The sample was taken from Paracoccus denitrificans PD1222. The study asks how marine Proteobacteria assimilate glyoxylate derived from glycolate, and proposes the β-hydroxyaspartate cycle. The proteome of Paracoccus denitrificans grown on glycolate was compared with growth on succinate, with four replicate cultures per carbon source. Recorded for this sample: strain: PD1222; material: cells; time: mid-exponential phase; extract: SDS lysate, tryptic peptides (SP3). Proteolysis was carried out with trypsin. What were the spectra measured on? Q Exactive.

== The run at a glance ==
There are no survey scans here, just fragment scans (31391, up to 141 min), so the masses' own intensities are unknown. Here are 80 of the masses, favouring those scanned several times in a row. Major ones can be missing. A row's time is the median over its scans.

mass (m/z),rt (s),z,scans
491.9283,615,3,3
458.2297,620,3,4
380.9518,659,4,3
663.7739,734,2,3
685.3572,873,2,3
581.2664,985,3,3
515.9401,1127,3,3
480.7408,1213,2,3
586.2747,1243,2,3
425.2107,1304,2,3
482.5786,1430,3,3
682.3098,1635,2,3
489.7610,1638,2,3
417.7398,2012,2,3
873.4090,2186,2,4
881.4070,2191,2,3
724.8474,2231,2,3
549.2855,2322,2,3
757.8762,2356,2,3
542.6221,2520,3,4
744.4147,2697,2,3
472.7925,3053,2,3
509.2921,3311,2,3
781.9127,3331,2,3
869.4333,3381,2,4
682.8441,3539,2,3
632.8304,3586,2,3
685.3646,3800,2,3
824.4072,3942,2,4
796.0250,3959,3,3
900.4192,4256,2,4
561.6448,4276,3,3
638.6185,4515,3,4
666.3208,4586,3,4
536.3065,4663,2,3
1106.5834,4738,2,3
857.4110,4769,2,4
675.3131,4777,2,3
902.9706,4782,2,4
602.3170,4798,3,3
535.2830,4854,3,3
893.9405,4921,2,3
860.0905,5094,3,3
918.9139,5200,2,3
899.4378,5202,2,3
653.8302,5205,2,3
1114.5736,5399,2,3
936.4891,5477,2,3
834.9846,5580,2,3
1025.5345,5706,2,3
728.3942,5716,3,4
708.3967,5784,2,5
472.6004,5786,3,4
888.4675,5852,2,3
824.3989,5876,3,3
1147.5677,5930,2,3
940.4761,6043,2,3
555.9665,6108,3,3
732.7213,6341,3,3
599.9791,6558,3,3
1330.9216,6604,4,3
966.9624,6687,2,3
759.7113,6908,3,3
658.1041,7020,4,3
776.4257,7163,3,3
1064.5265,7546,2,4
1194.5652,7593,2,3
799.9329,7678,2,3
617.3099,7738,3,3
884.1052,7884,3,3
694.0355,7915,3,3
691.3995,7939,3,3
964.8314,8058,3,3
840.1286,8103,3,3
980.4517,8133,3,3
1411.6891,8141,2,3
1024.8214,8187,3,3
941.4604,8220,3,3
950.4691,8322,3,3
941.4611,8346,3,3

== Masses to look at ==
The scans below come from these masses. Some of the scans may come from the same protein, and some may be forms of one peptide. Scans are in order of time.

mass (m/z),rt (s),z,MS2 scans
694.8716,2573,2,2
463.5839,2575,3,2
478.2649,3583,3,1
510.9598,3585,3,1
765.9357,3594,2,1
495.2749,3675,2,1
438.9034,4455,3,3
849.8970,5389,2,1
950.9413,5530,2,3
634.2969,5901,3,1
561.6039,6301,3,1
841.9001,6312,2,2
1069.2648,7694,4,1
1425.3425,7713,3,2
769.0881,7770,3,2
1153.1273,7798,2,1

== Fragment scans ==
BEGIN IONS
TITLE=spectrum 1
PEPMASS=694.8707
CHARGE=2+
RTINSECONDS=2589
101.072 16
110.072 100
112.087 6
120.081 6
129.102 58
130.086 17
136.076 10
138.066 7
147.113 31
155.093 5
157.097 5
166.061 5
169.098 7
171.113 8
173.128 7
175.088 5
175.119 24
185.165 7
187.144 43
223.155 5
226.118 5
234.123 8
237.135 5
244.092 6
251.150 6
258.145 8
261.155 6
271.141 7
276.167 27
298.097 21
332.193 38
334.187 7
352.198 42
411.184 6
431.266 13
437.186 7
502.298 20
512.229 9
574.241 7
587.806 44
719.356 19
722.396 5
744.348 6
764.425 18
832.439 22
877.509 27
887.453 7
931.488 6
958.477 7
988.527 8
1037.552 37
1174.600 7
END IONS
Rank 1: TLHC(cam)IYVAVGQK
Estimated confidence: 0.99
Protein: ATP synthase subunit alpha (atpA, A1B8N8)
Peak annotations: 101.072 = immonium Q; 110.072 = immonium H; 129.102 = y1-H2O; 130.086 = y1-NH3; 136.076 = immonium Y; 147.113 = y1; 157.097 = VG internal; 171.113 = VA internal; 187.144 = a2; 223.155 = LH-CO internal; 251.150 = LH internal; 258.145 = y2-NH3; 298.097 = HC(cam) internal; 332.193 = y3; 334.187 = b3-H2O; 352.198 = b3; 411.184 = LHC(cam) internal; 431.266 = y4; 437.186 = C(cam)IY internal; 502.298 = y5; 512.229 = b4; 574.241 = HC(cam)IY internal; 587.806 = y10(2+); 764.425 = y7; 877.509 = y8; 887.453 = b7; 958.477 = b8; 1037.552 = y9; 1174.600 = y10

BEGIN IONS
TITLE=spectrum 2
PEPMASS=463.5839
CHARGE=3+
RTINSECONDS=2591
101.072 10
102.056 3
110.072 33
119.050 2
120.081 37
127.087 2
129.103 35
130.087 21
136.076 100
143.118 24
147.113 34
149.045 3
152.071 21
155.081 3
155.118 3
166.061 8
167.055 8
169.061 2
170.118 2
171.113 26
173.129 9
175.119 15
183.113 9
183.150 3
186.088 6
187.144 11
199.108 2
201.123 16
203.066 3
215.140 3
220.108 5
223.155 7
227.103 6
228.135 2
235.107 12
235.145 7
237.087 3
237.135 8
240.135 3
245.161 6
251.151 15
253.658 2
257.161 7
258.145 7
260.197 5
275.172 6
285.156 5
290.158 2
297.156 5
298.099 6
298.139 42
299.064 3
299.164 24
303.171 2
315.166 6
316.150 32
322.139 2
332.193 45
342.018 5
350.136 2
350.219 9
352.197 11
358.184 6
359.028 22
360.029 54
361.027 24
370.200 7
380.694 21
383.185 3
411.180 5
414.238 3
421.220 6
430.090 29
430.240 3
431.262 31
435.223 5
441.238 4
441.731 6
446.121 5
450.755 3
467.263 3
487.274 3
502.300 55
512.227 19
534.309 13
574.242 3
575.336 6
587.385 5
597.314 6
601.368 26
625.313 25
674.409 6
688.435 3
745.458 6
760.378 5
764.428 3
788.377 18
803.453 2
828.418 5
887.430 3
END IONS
Same neutral mass as scan 1, in a different charge state and at about the same time. Shared peaks include scan 1's b3, b4, y1, y3, y4, y5 and y7.
Rank 1: TLHC(cam)IYVAVGQK
Estimated confidence: 0.99
Protein: ATP synthase subunit alpha (atpA, A1B8N8)
Peak annotations: 101.072 = immonium Q; 110.072 = immonium H; 129.103 = y1-H2O; 130.087 = y1-NH3; 136.076 = immonium Y; 147.113 = y1; 187.144 = a2; 215.140 = b2; 228.135 = AVG internal; 257.161 = y2-H2O; 258.145 = y2-NH3; 275.172 = y2; 285.156 = VGQ internal; 315.166 = y3-NH3; 332.193 = y3; 352.197 = b3; 411.180 = LHC(cam) internal; 414.238 = y4-NH3; 431.262 = y4; 435.223 = b7-H2O(2+); 502.300 = y5; 512.227 = b4; 574.242 = HC(cam)IY internal; 601.368 = y6; 625.313 = b5; 760.378 = a6; 764.428 = y7; 788.377 = b6

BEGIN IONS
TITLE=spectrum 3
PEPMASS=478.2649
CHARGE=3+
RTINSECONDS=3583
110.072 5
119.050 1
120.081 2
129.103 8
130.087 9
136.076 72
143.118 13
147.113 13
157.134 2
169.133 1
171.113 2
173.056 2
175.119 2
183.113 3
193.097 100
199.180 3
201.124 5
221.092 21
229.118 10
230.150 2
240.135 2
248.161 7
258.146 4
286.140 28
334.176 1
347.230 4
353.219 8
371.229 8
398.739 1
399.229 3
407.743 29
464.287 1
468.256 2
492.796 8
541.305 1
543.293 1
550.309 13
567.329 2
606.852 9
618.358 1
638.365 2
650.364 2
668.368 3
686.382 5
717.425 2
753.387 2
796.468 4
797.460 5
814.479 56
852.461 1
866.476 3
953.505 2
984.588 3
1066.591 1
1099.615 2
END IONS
Rank 1: GYLDGIPVRDVTK
Estimated confidence: 0.99
Protein: ATP synthase subunit alpha (atpA, A1B8N8)
Peak annotations: 129.103 = y1-H2O; 130.087 = y1-NH3; 136.076 = immonium Y; 143.118 = GI-CO internal; 147.113 = y1; 171.113 = GI internal; 173.056 = DG internal; 183.113 = VT-H2O internal; 193.097 = a2; 201.124 = VT internal; 221.092 = b2; 229.118 = LD internal; 230.150 = y2-H2O; 248.161 = y2; 286.140 = LDG internal; 334.176 = b3; 347.230 = y3; 398.739 = y7-H2O(2+); 399.229 = y7-NH3(2+); 407.743 = y7(2+); 464.287 = y8(2+); 468.256 = PVRD internal; 492.796 = y9(2+); 541.305 = y10-H2O(2+); 550.309 = y10(2+); 567.329 = PVRDV internal; 606.852 = y11(2+); 618.358 = y5; 717.425 = y6; 796.468 = y7-H2O; 797.460 = y7-NH3; 814.479 = y7; 984.588 = y9; 1099.615 = y10

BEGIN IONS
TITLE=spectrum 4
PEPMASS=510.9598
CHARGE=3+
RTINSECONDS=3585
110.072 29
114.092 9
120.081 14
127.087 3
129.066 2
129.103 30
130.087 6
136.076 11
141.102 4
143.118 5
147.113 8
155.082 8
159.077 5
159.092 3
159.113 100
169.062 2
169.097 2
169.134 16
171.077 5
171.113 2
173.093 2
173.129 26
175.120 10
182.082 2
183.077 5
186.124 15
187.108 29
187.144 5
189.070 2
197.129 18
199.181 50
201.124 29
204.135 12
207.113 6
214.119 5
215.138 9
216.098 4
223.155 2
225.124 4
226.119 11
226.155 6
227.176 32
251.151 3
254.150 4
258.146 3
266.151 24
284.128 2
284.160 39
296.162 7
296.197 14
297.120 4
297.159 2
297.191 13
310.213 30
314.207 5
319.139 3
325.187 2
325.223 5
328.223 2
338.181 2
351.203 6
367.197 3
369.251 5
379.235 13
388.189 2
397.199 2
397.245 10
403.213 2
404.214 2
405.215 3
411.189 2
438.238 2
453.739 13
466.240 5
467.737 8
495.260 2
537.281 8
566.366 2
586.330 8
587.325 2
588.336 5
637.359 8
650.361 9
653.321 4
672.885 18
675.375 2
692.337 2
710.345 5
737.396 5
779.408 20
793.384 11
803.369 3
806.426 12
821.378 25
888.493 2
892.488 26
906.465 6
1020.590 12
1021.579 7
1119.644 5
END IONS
Rank 1: SVAGPVKLELAQYR
Estimated confidence: 0.99
Protein: ATP synthase subunit alpha (atpA, A1B8N8)
Peak annotations: 136.076 = immonium Y; 159.113 = a2; 169.097 = b2-H2O; 175.120 = y1; 187.108 = b2; 226.119 = AGP internal; 254.150 = GPV internal; 258.146 = b3; 297.159 = b4-H2O; 325.187 = VAGP internal; 325.223 = PVK internal; 338.181 = y2; 438.238 = y7-NH3(2+); 466.240 = y3; 537.281 = y4; 588.336 = b12-H2O(2+); 637.359 = y11(2+); 650.361 = y5; 672.885 = y12(2+); 779.408 = y6; 892.488 = y7; 1020.590 = y8; 1119.644 = y9

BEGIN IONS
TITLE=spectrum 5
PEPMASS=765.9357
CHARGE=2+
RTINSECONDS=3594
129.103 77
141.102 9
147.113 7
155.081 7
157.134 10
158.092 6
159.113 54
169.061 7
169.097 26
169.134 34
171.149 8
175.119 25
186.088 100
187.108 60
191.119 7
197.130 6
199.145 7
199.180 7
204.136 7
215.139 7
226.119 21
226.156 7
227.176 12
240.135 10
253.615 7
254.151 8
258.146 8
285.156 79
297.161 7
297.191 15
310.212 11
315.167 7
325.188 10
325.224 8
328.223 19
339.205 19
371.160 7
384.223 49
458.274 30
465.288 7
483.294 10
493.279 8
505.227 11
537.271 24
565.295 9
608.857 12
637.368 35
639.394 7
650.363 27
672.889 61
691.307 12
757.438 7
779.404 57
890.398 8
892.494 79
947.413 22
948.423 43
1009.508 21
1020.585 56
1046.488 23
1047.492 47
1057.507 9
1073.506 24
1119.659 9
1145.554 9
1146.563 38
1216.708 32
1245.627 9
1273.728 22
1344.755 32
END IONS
The same neutral mass as scan 4, at another charge and at about the same time. Shared peaks include that scan's y1, y5, y6, y7, y8, y9, y11(2+) and y12(2+).
Rank 1: SVAGPVKLELAQYR
Estimated confidence: 0.99
Protein: ATP synthase subunit alpha (atpA, A1B8N8)
Peak annotations: 155.081 = GP internal; 158.092 = y1-NH3; 159.113 = a2; 169.097 = b2-H2O; 169.134 = PV-CO internal; 175.119 = y1; 187.108 = b2; 197.130 = PV internal; 226.119 = AGP internal; 240.135 = b3-H2O; 254.151 = GPV internal; 258.146 = b3; 315.167 = b4; 325.188 = VAGP internal; 325.224 = PVK internal; 493.279 = b6-H2O; 608.857 = y10(2+); 637.368 = y11(2+); 650.363 = y5; 672.889 = y12(2+); 779.404 = y6; 892.494 = y7; 1020.585 = y8; 1119.659 = y9; 1216.708 = y10; 1273.728 = y11; 1344.755 = y12
Another precursor seems to contribute: ANVVVVGAQWGDEGK, 2+, precursor 764.89. Ions: 147.113 = y1; 186.088 = b2; 204.136 = y2; 285.156 = b3; 384.223 = b4; 483.294 = b5; 505.227 = y5; 691.307 = y6; 890.398 = y8; 1046.488 = y10; 1145.554 = y11

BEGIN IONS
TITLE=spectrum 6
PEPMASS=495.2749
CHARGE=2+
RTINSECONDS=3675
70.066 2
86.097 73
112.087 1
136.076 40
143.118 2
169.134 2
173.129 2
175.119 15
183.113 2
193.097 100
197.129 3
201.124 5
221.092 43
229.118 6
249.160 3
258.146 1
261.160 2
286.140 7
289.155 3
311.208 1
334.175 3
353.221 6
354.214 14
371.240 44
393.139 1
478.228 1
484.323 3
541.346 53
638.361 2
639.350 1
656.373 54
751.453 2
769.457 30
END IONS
Compared with scan 3, this peptide measures about 443.24 Da lighter. The peaks in common include scan 3's b2 and b3. Shifted by that mass: scan 3's y5 to 175.119 (y1 here), y7 to 371.240 (y3 here), y9 to 541.346 (y5 here), y10 to 656.373 (y6 here).
Rank 1: GYLDGIPVR
Estimated confidence: 0.99
Protein: ATP synthase subunit alpha (atpA, A1B8N8)
Peak annotations: 70.066 = immonium P; 86.097 = immonium L/I; 112.087 = immonium R-NH3; 136.076 = immonium Y; 169.134 = PV-CO internal; 175.119 = y1; 193.097 = a2; 197.129 = PV internal; 201.124 = LD-CO internal; 221.092 = b2; 229.118 = LD internal; 286.140 = LDG internal; 334.175 = b3; 354.214 = y3-NH3; 371.240 = y3; 484.323 = y4; 541.346 = y5; 638.361 = y6-H2O; 639.350 = y6-NH3; 656.373 = y6; 751.453 = y7-H2O; 769.457 = y7

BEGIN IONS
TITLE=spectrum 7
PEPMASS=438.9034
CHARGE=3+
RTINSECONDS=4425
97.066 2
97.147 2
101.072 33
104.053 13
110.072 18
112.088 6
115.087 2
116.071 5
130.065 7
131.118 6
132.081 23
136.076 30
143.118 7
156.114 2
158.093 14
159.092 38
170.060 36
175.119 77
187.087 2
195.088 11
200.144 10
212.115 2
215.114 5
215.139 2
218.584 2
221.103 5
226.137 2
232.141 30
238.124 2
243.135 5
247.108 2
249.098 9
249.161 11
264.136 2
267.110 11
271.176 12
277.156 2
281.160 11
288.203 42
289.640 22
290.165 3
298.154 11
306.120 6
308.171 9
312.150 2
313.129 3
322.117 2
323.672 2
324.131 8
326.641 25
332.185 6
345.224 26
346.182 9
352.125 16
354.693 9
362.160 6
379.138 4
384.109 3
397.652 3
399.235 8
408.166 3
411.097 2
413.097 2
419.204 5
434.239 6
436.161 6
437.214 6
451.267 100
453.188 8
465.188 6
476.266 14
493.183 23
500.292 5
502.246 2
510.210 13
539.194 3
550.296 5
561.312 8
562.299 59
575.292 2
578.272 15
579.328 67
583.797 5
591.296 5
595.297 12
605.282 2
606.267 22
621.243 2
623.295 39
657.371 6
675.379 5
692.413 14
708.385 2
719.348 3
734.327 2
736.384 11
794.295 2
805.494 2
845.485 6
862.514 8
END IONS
Rank 1: WEHGLLQYLR
Estimated confidence: 0.99
Protein: ATP synthase subunit alpha (atpA, A1B8N8)
Peak annotations: 101.072 = immonium Q; 110.072 = immonium H; 112.088 = immonium R-NH3; 136.076 = immonium Y; 158.093 = y1-NH3; 159.092 = immonium W; 175.119 = y1; 195.088 = HG internal; 226.137 = y3(2+); 249.098 = EH-H2O internal; 249.161 = YL-CO internal; 267.110 = EH internal; 271.176 = y2-NH3; 277.156 = YL internal; 288.203 = y2; 290.165 = y4(2+); 306.120 = EHG-H2O internal; 308.171 = HGL internal; 312.150 = b5(2+); 324.131 = EHG internal; 434.239 = y3-NH3; 437.214 = EHGL internal; 451.267 = y3; 453.188 = b3; 500.292 = y8(2+); 510.210 = b4; 561.312 = y4-H2O; 562.299 = y4-NH3; 579.328 = y4; 595.297 = a5; 605.282 = b5-H2O; 623.295 = b5; 675.379 = y5-NH3; 692.413 = y5; 708.385 = a6; 736.384 = b6; 805.494 = y6; 845.485 = y7-NH3; 862.514 = y7

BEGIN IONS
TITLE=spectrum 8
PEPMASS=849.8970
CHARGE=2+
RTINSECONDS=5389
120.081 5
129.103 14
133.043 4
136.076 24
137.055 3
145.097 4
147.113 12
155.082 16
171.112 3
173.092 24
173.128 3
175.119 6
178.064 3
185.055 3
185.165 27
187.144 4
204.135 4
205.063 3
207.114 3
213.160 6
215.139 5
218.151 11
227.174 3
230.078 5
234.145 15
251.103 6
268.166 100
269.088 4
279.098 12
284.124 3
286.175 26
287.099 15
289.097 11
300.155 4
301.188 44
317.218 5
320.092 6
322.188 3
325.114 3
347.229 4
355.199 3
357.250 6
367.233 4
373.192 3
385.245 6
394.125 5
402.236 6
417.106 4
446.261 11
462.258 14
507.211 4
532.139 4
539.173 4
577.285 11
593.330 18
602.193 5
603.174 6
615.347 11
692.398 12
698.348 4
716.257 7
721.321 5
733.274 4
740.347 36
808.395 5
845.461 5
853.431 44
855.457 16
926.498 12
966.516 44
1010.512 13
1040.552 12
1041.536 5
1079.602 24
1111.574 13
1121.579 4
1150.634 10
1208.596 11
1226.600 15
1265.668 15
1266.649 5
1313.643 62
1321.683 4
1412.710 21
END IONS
Rank 1: DNGM(ox)DALIIYDDLSK
Estimated confidence: 0.99
Protein: ATP synthase subunit alpha (atpA, A1B8N8)
Peak annotations: 129.103 = y1-H2O; 136.076 = immonium Y; 147.113 = y1; 230.078 = b2; 234.145 = y2; 269.088 = b3-H2O; 287.099 = b3; 300.155 = DAL internal; 320.092 = GM(ox)D internal; 347.229 = y3; 394.125 = YDD internal; 417.106 = b4-NH3; 462.258 = y4; 507.211 = IYDD internal; 532.139 = b5-NH3; 577.285 = y5; 602.193 = b6-H2O; 603.174 = b6-NH3; 698.348 = y12-NH3(2+); 716.257 = b7-NH3; 733.274 = b7; 740.347 = y6; 853.431 = y7; 966.516 = y8; 1079.602 = y9; 1150.634 = y10; 1265.668 = y11; 1412.710 = y12
Another precursor seems to contribute: ATLVSDANAYVFEVAK, 2+, precursor 849.44. Ions: 173.092 = b2; 218.151 = y2; 286.175 = b3; 317.218 = y3; 385.245 = b4; 446.261 = y4; 593.330 = y5; 692.398 = y6; 855.457 = y7; 926.498 = y8; 1111.574 = y10; 1226.600 = y11; 1313.643 = y12

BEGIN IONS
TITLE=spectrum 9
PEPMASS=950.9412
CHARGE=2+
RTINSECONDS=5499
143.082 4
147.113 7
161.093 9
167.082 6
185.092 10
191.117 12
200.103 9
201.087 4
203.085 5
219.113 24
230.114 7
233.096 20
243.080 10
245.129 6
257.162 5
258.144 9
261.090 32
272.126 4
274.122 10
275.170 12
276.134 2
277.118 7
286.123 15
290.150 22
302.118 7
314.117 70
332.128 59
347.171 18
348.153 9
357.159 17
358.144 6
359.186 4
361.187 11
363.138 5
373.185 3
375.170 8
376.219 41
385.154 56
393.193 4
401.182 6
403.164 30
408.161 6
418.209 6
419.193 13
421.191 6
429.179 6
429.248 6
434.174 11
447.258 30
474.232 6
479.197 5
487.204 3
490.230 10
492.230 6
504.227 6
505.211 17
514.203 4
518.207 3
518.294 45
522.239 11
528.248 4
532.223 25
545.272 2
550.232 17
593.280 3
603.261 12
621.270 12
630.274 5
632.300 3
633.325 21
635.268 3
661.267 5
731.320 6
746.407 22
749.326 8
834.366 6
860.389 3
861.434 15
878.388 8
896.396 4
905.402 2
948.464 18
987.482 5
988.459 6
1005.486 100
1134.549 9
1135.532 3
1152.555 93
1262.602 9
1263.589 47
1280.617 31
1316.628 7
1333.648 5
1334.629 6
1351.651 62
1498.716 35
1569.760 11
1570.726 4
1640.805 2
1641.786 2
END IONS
Rank 1: EMAAFAQFGSDLDAATQK
Estimated confidence: 0.99
Protein: ATP synthase subunit alpha (atpA, A1B8N8)
Peak annotations: 143.082 = AA internal; 147.113 = y1; 191.117 = AF-CO internal; 200.103 = AQ internal; 203.085 = MA internal; 219.113 = AF internal; 230.114 = TQ internal; 233.096 = a2; 243.080 = b2-H2O; 257.162 = y2-H2O; 258.144 = y2-NH3; 261.090 = b2; 274.122 = MAA internal; 275.170 = y2; 276.134 = QF internal; 290.150 = AAF internal; 314.117 = b3-H2O; 332.128 = b3; 347.171 = FAQ internal; 361.187 = AAFA internal; 375.170 = a4; 376.219 = y3; 385.154 = b4-H2O; 403.164 = b4; 418.209 = AFAQ internal; 421.191 = MAAF internal; 429.248 = y4-H2O; 447.258 = y4; 518.294 = y5; 522.239 = a5; 532.223 = b5-H2O; 550.232 = b5; 593.280 = a6; 603.261 = b6-H2O; 621.270 = b6; 632.300 = y12-NH3(2+); 633.325 = y6; 731.320 = b7-H2O; 746.407 = y7; 749.326 = b7; 861.434 = y8; 878.388 = b8-H2O; 896.396 = b8; 948.464 = y9; 987.482 = y10-H2O; 988.459 = y10-NH3; 1005.486 = y10; 1134.549 = y11-H2O; 1135.532 = y11-NH3; 1152.555 = y11; 1262.602 = y12-H2O; 1263.589 = y12-NH3; 1280.617 = y12; 1333.648 = y13-H2O; 1334.629 = y13-NH3; 1351.651 = y13; 1498.716 = y14; 1569.760 = y15; 1640.805 = y16

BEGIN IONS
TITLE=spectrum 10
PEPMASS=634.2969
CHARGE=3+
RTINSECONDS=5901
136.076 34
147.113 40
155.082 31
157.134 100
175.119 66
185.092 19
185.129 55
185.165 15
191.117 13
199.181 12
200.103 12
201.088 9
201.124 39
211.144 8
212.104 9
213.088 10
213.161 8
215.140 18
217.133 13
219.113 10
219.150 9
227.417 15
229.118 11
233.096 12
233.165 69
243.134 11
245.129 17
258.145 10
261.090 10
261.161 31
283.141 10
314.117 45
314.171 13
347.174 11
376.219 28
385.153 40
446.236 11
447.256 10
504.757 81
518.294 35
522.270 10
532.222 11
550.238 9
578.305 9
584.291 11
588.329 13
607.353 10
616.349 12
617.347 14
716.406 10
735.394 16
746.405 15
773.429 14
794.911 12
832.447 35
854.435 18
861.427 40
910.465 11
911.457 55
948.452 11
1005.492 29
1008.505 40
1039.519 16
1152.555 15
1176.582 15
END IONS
Same neutral mass as scan 9, in a different charge state, but 7 min later. The peaks in common include that scan's y1, y3, y4, y5, y7, y8, y10 and y11.
Rank 1: EMAAFAQFGSDLDAATQK
Estimated confidence: 0.99
Protein: ATP synthase subunit alpha (atpA, A1B8N8)
Peak annotations: 147.113 = y1; 233.096 = a2; 258.145 = y2-NH3; 261.090 = b2; 314.117 = b3-H2O; 347.174 = FAQ internal; 376.219 = y3; 385.153 = b4-H2O; 447.256 = y4; 518.294 = y5; 532.222 = b5-H2O; 550.238 = b5; 746.405 = y7; 861.427 = y8; 1005.492 = y10; 1152.555 = y11

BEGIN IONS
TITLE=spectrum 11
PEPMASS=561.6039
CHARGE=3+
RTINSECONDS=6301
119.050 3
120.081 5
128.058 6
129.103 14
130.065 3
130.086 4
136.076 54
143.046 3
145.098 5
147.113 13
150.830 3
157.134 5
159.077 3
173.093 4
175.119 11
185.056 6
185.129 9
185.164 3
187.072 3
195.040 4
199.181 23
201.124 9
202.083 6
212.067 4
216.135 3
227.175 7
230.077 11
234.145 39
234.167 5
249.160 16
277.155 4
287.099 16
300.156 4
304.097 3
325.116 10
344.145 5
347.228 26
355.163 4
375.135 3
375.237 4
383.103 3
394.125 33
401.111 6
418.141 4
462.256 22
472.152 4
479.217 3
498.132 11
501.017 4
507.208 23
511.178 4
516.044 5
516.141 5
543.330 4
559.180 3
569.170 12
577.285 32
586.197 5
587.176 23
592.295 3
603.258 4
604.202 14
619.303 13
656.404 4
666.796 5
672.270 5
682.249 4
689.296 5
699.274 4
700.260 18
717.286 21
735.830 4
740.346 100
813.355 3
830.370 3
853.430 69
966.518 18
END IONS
Against scan 8, the neutral mass is about 15.99 Da lighter. Shared peaks include that scan's y1, y2, y3, y4, y5, y6, y7 and y8. Shifted by that mass: scan 8's b7 to 717.286.
Rank 1: DNGMDALIIYDDLSK
Estimated confidence: 0.99
Protein: ATP synthase subunit alpha (atpA, A1B8N8)
Peak annotations: 129.103 = y1-H2O; 130.086 = y1-NH3; 136.076 = immonium Y; 147.113 = y1; 157.134 = AL-CO internal; 159.077 = DA-CO internal; 185.129 = AL internal; 187.072 = DA internal; 199.181 = LI-CO internal; 201.124 = LS internal; 202.083 = a2; 212.067 = b2-H2O; 216.135 = y2-H2O; 227.175 = LI internal; 230.077 = b2; 234.145 = y2; 249.160 = IY-CO internal; 277.155 = IY internal; 287.099 = b3; 300.156 = DAL internal; 304.097 = GMD internal; 344.145 = DDL internal; 347.228 = y3; 375.135 = GMDA internal; 394.125 = YDD internal; 401.111 = b4-NH3; 418.141 = b4; 462.256 = y4; 507.208 = IYDD internal; 516.141 = b5-NH3; 577.285 = y5; 586.197 = b6-H2O; 587.176 = b6-NH3; 604.202 = b6; 689.296 = a7; 699.274 = b7-H2O; 700.260 = b7-NH3; 717.286 = b7; 740.346 = y6; 813.355 = b8-NH3; 830.370 = b8; 853.430 = y7; 966.518 = y8

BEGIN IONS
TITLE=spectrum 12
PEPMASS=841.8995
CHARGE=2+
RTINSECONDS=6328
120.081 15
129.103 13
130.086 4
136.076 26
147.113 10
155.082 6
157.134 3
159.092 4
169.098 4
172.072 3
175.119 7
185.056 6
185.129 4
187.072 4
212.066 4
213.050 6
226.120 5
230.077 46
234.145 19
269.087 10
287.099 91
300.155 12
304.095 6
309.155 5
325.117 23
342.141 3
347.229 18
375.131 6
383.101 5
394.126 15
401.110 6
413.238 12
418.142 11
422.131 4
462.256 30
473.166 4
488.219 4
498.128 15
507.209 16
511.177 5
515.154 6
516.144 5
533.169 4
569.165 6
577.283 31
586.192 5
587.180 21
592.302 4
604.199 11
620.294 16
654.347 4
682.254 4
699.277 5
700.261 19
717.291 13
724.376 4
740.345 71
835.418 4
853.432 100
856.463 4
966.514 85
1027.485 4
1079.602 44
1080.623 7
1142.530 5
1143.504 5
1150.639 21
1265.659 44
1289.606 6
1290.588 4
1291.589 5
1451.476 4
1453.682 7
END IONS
Same neutral mass as scan 11, at another charge and at about the same time. The peaks in common include that scan's y1, y2, y3, y4, y5, y6, y7 and y8.
Rank 1: DNGMDALIIYDDLSK
Estimated confidence: 0.99
Protein: ATP synthase subunit alpha (atpA, A1B8N8)
Peak annotations: 129.103 = y1-H2O; 130.086 = y1-NH3; 136.076 = immonium Y; 147.113 = y1; 157.134 = AL-CO internal; 172.072 = NG internal; 185.129 = AL internal; 187.072 = DA internal; 212.066 = b2-H2O; 213.050 = b2-NH3; 230.077 = b2; 234.145 = y2; 269.087 = b3-H2O; 287.099 = b3; 300.155 = DAL internal; 304.095 = GMD internal; 347.229 = y3; 375.131 = GMDA internal; 394.126 = YDD internal; 401.110 = b4-NH3; 413.238 = DALI internal; 418.142 = b4; 462.256 = y4; 507.209 = IYDD internal; 515.154 = b5-H2O; 516.144 = b5-NH3; 533.169 = b5; 577.283 = y5; 586.192 = b6-H2O; 587.180 = b6-NH3; 604.199 = b6; 699.277 = b7-H2O; 700.261 = b7-NH3; 717.291 = b7; 740.345 = y6; 835.418 = y7-H2O; 853.432 = y7; 966.514 = y8; 1079.602 = y9; 1150.639 = y10; 1265.659 = y11

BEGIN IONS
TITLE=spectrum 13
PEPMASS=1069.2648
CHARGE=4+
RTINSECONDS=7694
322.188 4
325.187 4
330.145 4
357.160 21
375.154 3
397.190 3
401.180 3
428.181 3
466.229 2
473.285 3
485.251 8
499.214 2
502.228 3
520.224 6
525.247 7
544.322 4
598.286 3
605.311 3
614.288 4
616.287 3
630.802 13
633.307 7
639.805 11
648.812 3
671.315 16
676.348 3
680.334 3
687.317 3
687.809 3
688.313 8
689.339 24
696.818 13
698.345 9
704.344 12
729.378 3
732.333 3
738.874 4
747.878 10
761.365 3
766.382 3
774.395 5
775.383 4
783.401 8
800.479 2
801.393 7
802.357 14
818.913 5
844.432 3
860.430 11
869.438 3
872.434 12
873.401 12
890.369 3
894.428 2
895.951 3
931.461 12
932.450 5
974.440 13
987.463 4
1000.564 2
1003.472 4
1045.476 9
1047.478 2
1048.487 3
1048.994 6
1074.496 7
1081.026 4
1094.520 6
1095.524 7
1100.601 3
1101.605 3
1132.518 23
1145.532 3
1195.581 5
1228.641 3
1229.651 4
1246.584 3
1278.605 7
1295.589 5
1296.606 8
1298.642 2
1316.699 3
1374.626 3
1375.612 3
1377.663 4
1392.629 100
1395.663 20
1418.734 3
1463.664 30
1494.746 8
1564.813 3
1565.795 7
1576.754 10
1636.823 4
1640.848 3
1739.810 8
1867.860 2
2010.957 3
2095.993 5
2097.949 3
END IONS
Rank 1: KLEETGAMAYTTVVAATASDPAPMQYLAPYSATAMGEYFR
Estimated confidence: 0.90
Protein: ATP synthase subunit alpha (atpA, A1B8N8)
Peak annotations: 322.188 = y2; 357.160 = PMQ internal; 375.154 = TASD internal; 397.190 = PAPM internal; 466.229 = b9(2+); 485.251 = y3; 520.224 = PMQY internal; 525.247 = PAPMQ internal; 598.286 = b11(2+); 614.288 = y4; 633.307 = PMQYL internal; 639.805 = b12-H2O(2+); 648.812 = b12(2+); 671.315 = y5; 687.809 = y12-H2O(2+); 688.313 = y12-NH3(2+); 689.339 = b13-H2O(2+); 696.818 = y12(2+); 698.345 = b13(2+); 704.344 = PMQYLA internal; 729.378 = b7; 732.333 = y13(2+); 738.874 = b14-H2O(2+); 747.878 = b14(2+); 774.395 = b15-H2O(2+); 783.401 = b15(2+); 802.357 = y6; 818.913 = b16(2+); 860.430 = b8; 869.438 = b17(2+); 873.401 = y7; 895.951 = b18-H2O(2+); 931.461 = b9; 974.440 = y8; 1045.476 = y9; 1048.487 = y18(2+); 1048.994 = y18(2+) M+1; 1081.026 = b22-H2O(2+); 1094.520 = b10; 1095.524 = b10 M+1; 1132.518 = y10; 1195.581 = b11; 1278.605 = b12-H2O; 1295.589 = y11; 1296.606 = b12; 1374.626 = y12-H2O; 1375.612 = y12-NH3; 1377.663 = b13-H2O; 1392.629 = y12; 1395.663 = b13; 1463.664 = y13; 1494.746 = b14; 1565.795 = b15; 1576.754 = y14; 1636.823 = b16; 1739.810 = y15; 1867.860 = y16; 2010.957 = b20; 2095.993 = y18

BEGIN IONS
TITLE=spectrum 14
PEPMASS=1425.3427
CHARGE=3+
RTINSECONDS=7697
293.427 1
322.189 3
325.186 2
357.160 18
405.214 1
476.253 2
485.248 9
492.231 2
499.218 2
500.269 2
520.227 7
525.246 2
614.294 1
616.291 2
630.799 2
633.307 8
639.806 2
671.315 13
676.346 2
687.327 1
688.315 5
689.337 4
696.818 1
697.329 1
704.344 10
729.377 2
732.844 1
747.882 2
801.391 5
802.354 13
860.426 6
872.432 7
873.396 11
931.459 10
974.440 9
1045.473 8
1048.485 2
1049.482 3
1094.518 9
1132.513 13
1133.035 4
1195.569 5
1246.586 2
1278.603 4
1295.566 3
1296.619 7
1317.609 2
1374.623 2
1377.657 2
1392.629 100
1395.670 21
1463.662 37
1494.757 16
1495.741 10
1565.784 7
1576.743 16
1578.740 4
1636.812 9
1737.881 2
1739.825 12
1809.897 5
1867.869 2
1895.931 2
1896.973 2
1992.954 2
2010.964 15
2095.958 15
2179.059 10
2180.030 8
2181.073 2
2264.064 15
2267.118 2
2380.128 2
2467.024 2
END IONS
Same neutral mass as scan 13, in a different charge state and at about the same time. The peaks in common include scan 13's y12, y12(2+), y13, y14, y15, y16, y18 and y18(2+).
Rank 1: KLEETGAMAYTTVVAATASDPAPMQYLAPYSATAMGEYFR
Estimated confidence: 0.99
Protein: ATP synthase subunit alpha (atpA, A1B8N8)
Peak annotations: 322.189 = y2; 357.160 = PMQ internal; 405.214 = QYL internal; 476.253 = QYLA internal; 485.248 = y3; 500.269 = b4; 525.246 = PAPMQ internal; 614.294 = y4; 633.307 = PMQYL internal; 639.806 = b12-H2O(2+); 671.315 = y5; 688.315 = y12-NH3(2+); 689.337 = b13-H2O(2+); 696.818 = y12(2+); 704.344 = PMQYLA internal; 729.377 = b7; 747.882 = b14(2+); 802.354 = y6; 860.426 = b8; 873.396 = y7; 931.459 = b9; 974.440 = y8; 1045.473 = y9; 1048.485 = y18(2+); 1094.518 = b10; 1132.513 = y10; 1195.569 = b11; 1278.603 = b12-H2O; 1295.566 = y11; 1296.619 = b12; 1374.623 = y12-H2O; 1377.657 = b13-H2O; 1392.629 = y12; 1395.670 = b13; 1463.662 = y13; 1494.757 = b14; 1565.784 = b15; 1576.743 = y14; 1636.812 = b16; 1737.881 = b17; 1739.825 = y15; 1867.869 = y16; 1895.931 = b19; 1992.954 = b20-H2O; 2010.964 = b20; 2095.958 = y18; 2179.059 = b22; 2264.064 = y20

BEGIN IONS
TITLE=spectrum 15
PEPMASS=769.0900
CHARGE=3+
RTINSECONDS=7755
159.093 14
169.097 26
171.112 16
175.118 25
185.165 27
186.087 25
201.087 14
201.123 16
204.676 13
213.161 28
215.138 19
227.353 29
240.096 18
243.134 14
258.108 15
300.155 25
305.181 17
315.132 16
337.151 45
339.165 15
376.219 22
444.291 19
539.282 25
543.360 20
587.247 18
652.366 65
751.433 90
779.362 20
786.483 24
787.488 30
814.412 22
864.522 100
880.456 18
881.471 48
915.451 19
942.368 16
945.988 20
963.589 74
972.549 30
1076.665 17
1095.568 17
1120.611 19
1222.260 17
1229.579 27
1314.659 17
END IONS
Rank 1: QPQYSPLTNAEIVIVIYAGTK
Estimated confidence: 0.99
Protein: ATP synthase subunit alpha (atpA, A1B8N8)
Peak annotations: 185.165 = IV-CO internal; 186.087 = NA internal; 201.087 = AE internal; 213.161 = IV internal; 215.138 = LT internal; 243.134 = EI internal; 305.181 = y3; 315.132 = NAE internal; 337.151 = b3-NH3; 376.219 = y4; 539.282 = y5; 587.247 = b5-NH3; 652.366 = y6; 751.433 = y7; 814.412 = b7; 864.522 = y8; 915.451 = b8; 963.589 = y9; 1076.665 = y10; 1229.579 = b11

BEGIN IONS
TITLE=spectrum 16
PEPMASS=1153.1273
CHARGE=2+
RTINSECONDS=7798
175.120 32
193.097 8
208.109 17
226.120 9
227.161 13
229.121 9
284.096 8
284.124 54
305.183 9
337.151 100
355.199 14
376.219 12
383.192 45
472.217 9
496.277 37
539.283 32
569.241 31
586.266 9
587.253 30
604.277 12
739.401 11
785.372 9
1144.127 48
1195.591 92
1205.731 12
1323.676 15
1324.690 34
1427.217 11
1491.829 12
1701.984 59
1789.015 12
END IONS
Same neutral mass as scan 15, at another charge. Recurring here: scan 15's y3, y4 and y5.
Rank 1: QPQYSPLTNAEIVIVIYAGTK
Estimated confidence: 0.90
Protein: ATP synthase subunit alpha (atpA, A1B8N8)
Peak annotations: 208.109 = b2-H2O; 226.120 = b2; 305.183 = y3; 337.151 = b3-NH3; 376.219 = y4; 539.283 = y5; 586.266 = b5-H2O; 587.253 = b5-NH3; 604.277 = b5; 1144.127 = p-H2O(2+); 1205.731 = y11; 1491.829 = y14; 1701.984 = y16; 1789.015 = y17

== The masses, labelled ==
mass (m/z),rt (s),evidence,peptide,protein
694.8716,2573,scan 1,TLHC(cam)IYVAVGQK,atpA
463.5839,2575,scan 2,TLHC(cam)IYVAVGQK,atpA
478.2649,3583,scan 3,GYLDGIPVRDVTK,atpA
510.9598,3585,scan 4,SVAGPVKLELAQYR,atpA
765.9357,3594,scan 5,SVAGPVKLELAQYR,atpA
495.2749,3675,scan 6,GYLDGIPVR,atpA
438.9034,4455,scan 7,WEHGLLQYLR,atpA
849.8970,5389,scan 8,DNGM(ox)DALIIYDDLSK,atpA
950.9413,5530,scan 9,EMAAFAQFGSDLDAATQK,atpA
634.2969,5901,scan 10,EMAAFAQFGSDLDAATQK,atpA
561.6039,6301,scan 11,DNGMDALIIYDDLSK,atpA
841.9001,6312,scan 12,DNGMDALIIYDDLSK,atpA
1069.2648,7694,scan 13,KLEETGAMAYTTVVAATASDPAPMQYLAPYSATAMGEYFR,atpA
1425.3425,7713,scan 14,KLEETGAMAYTTVVAATASDPAPMQYLAPYSATAMGEYFR,atpA
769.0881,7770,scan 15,QPQYSPLTNAEIVIVIYAGTK,atpA
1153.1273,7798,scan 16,QPQYSPLTNAEIVIVIYAGTK,atpA

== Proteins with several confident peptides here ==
- Scans 1, 2, 3, 4, 5, 6, 7, 8, 9, 10, 11, 12, 13, 14, 15 and 16: 9 peptides of ATP synthase subunit alpha (atpA, A1B8N8). These scans cover residues 199-210, 220-274, 386-417 and 431-474 of its 511 residues.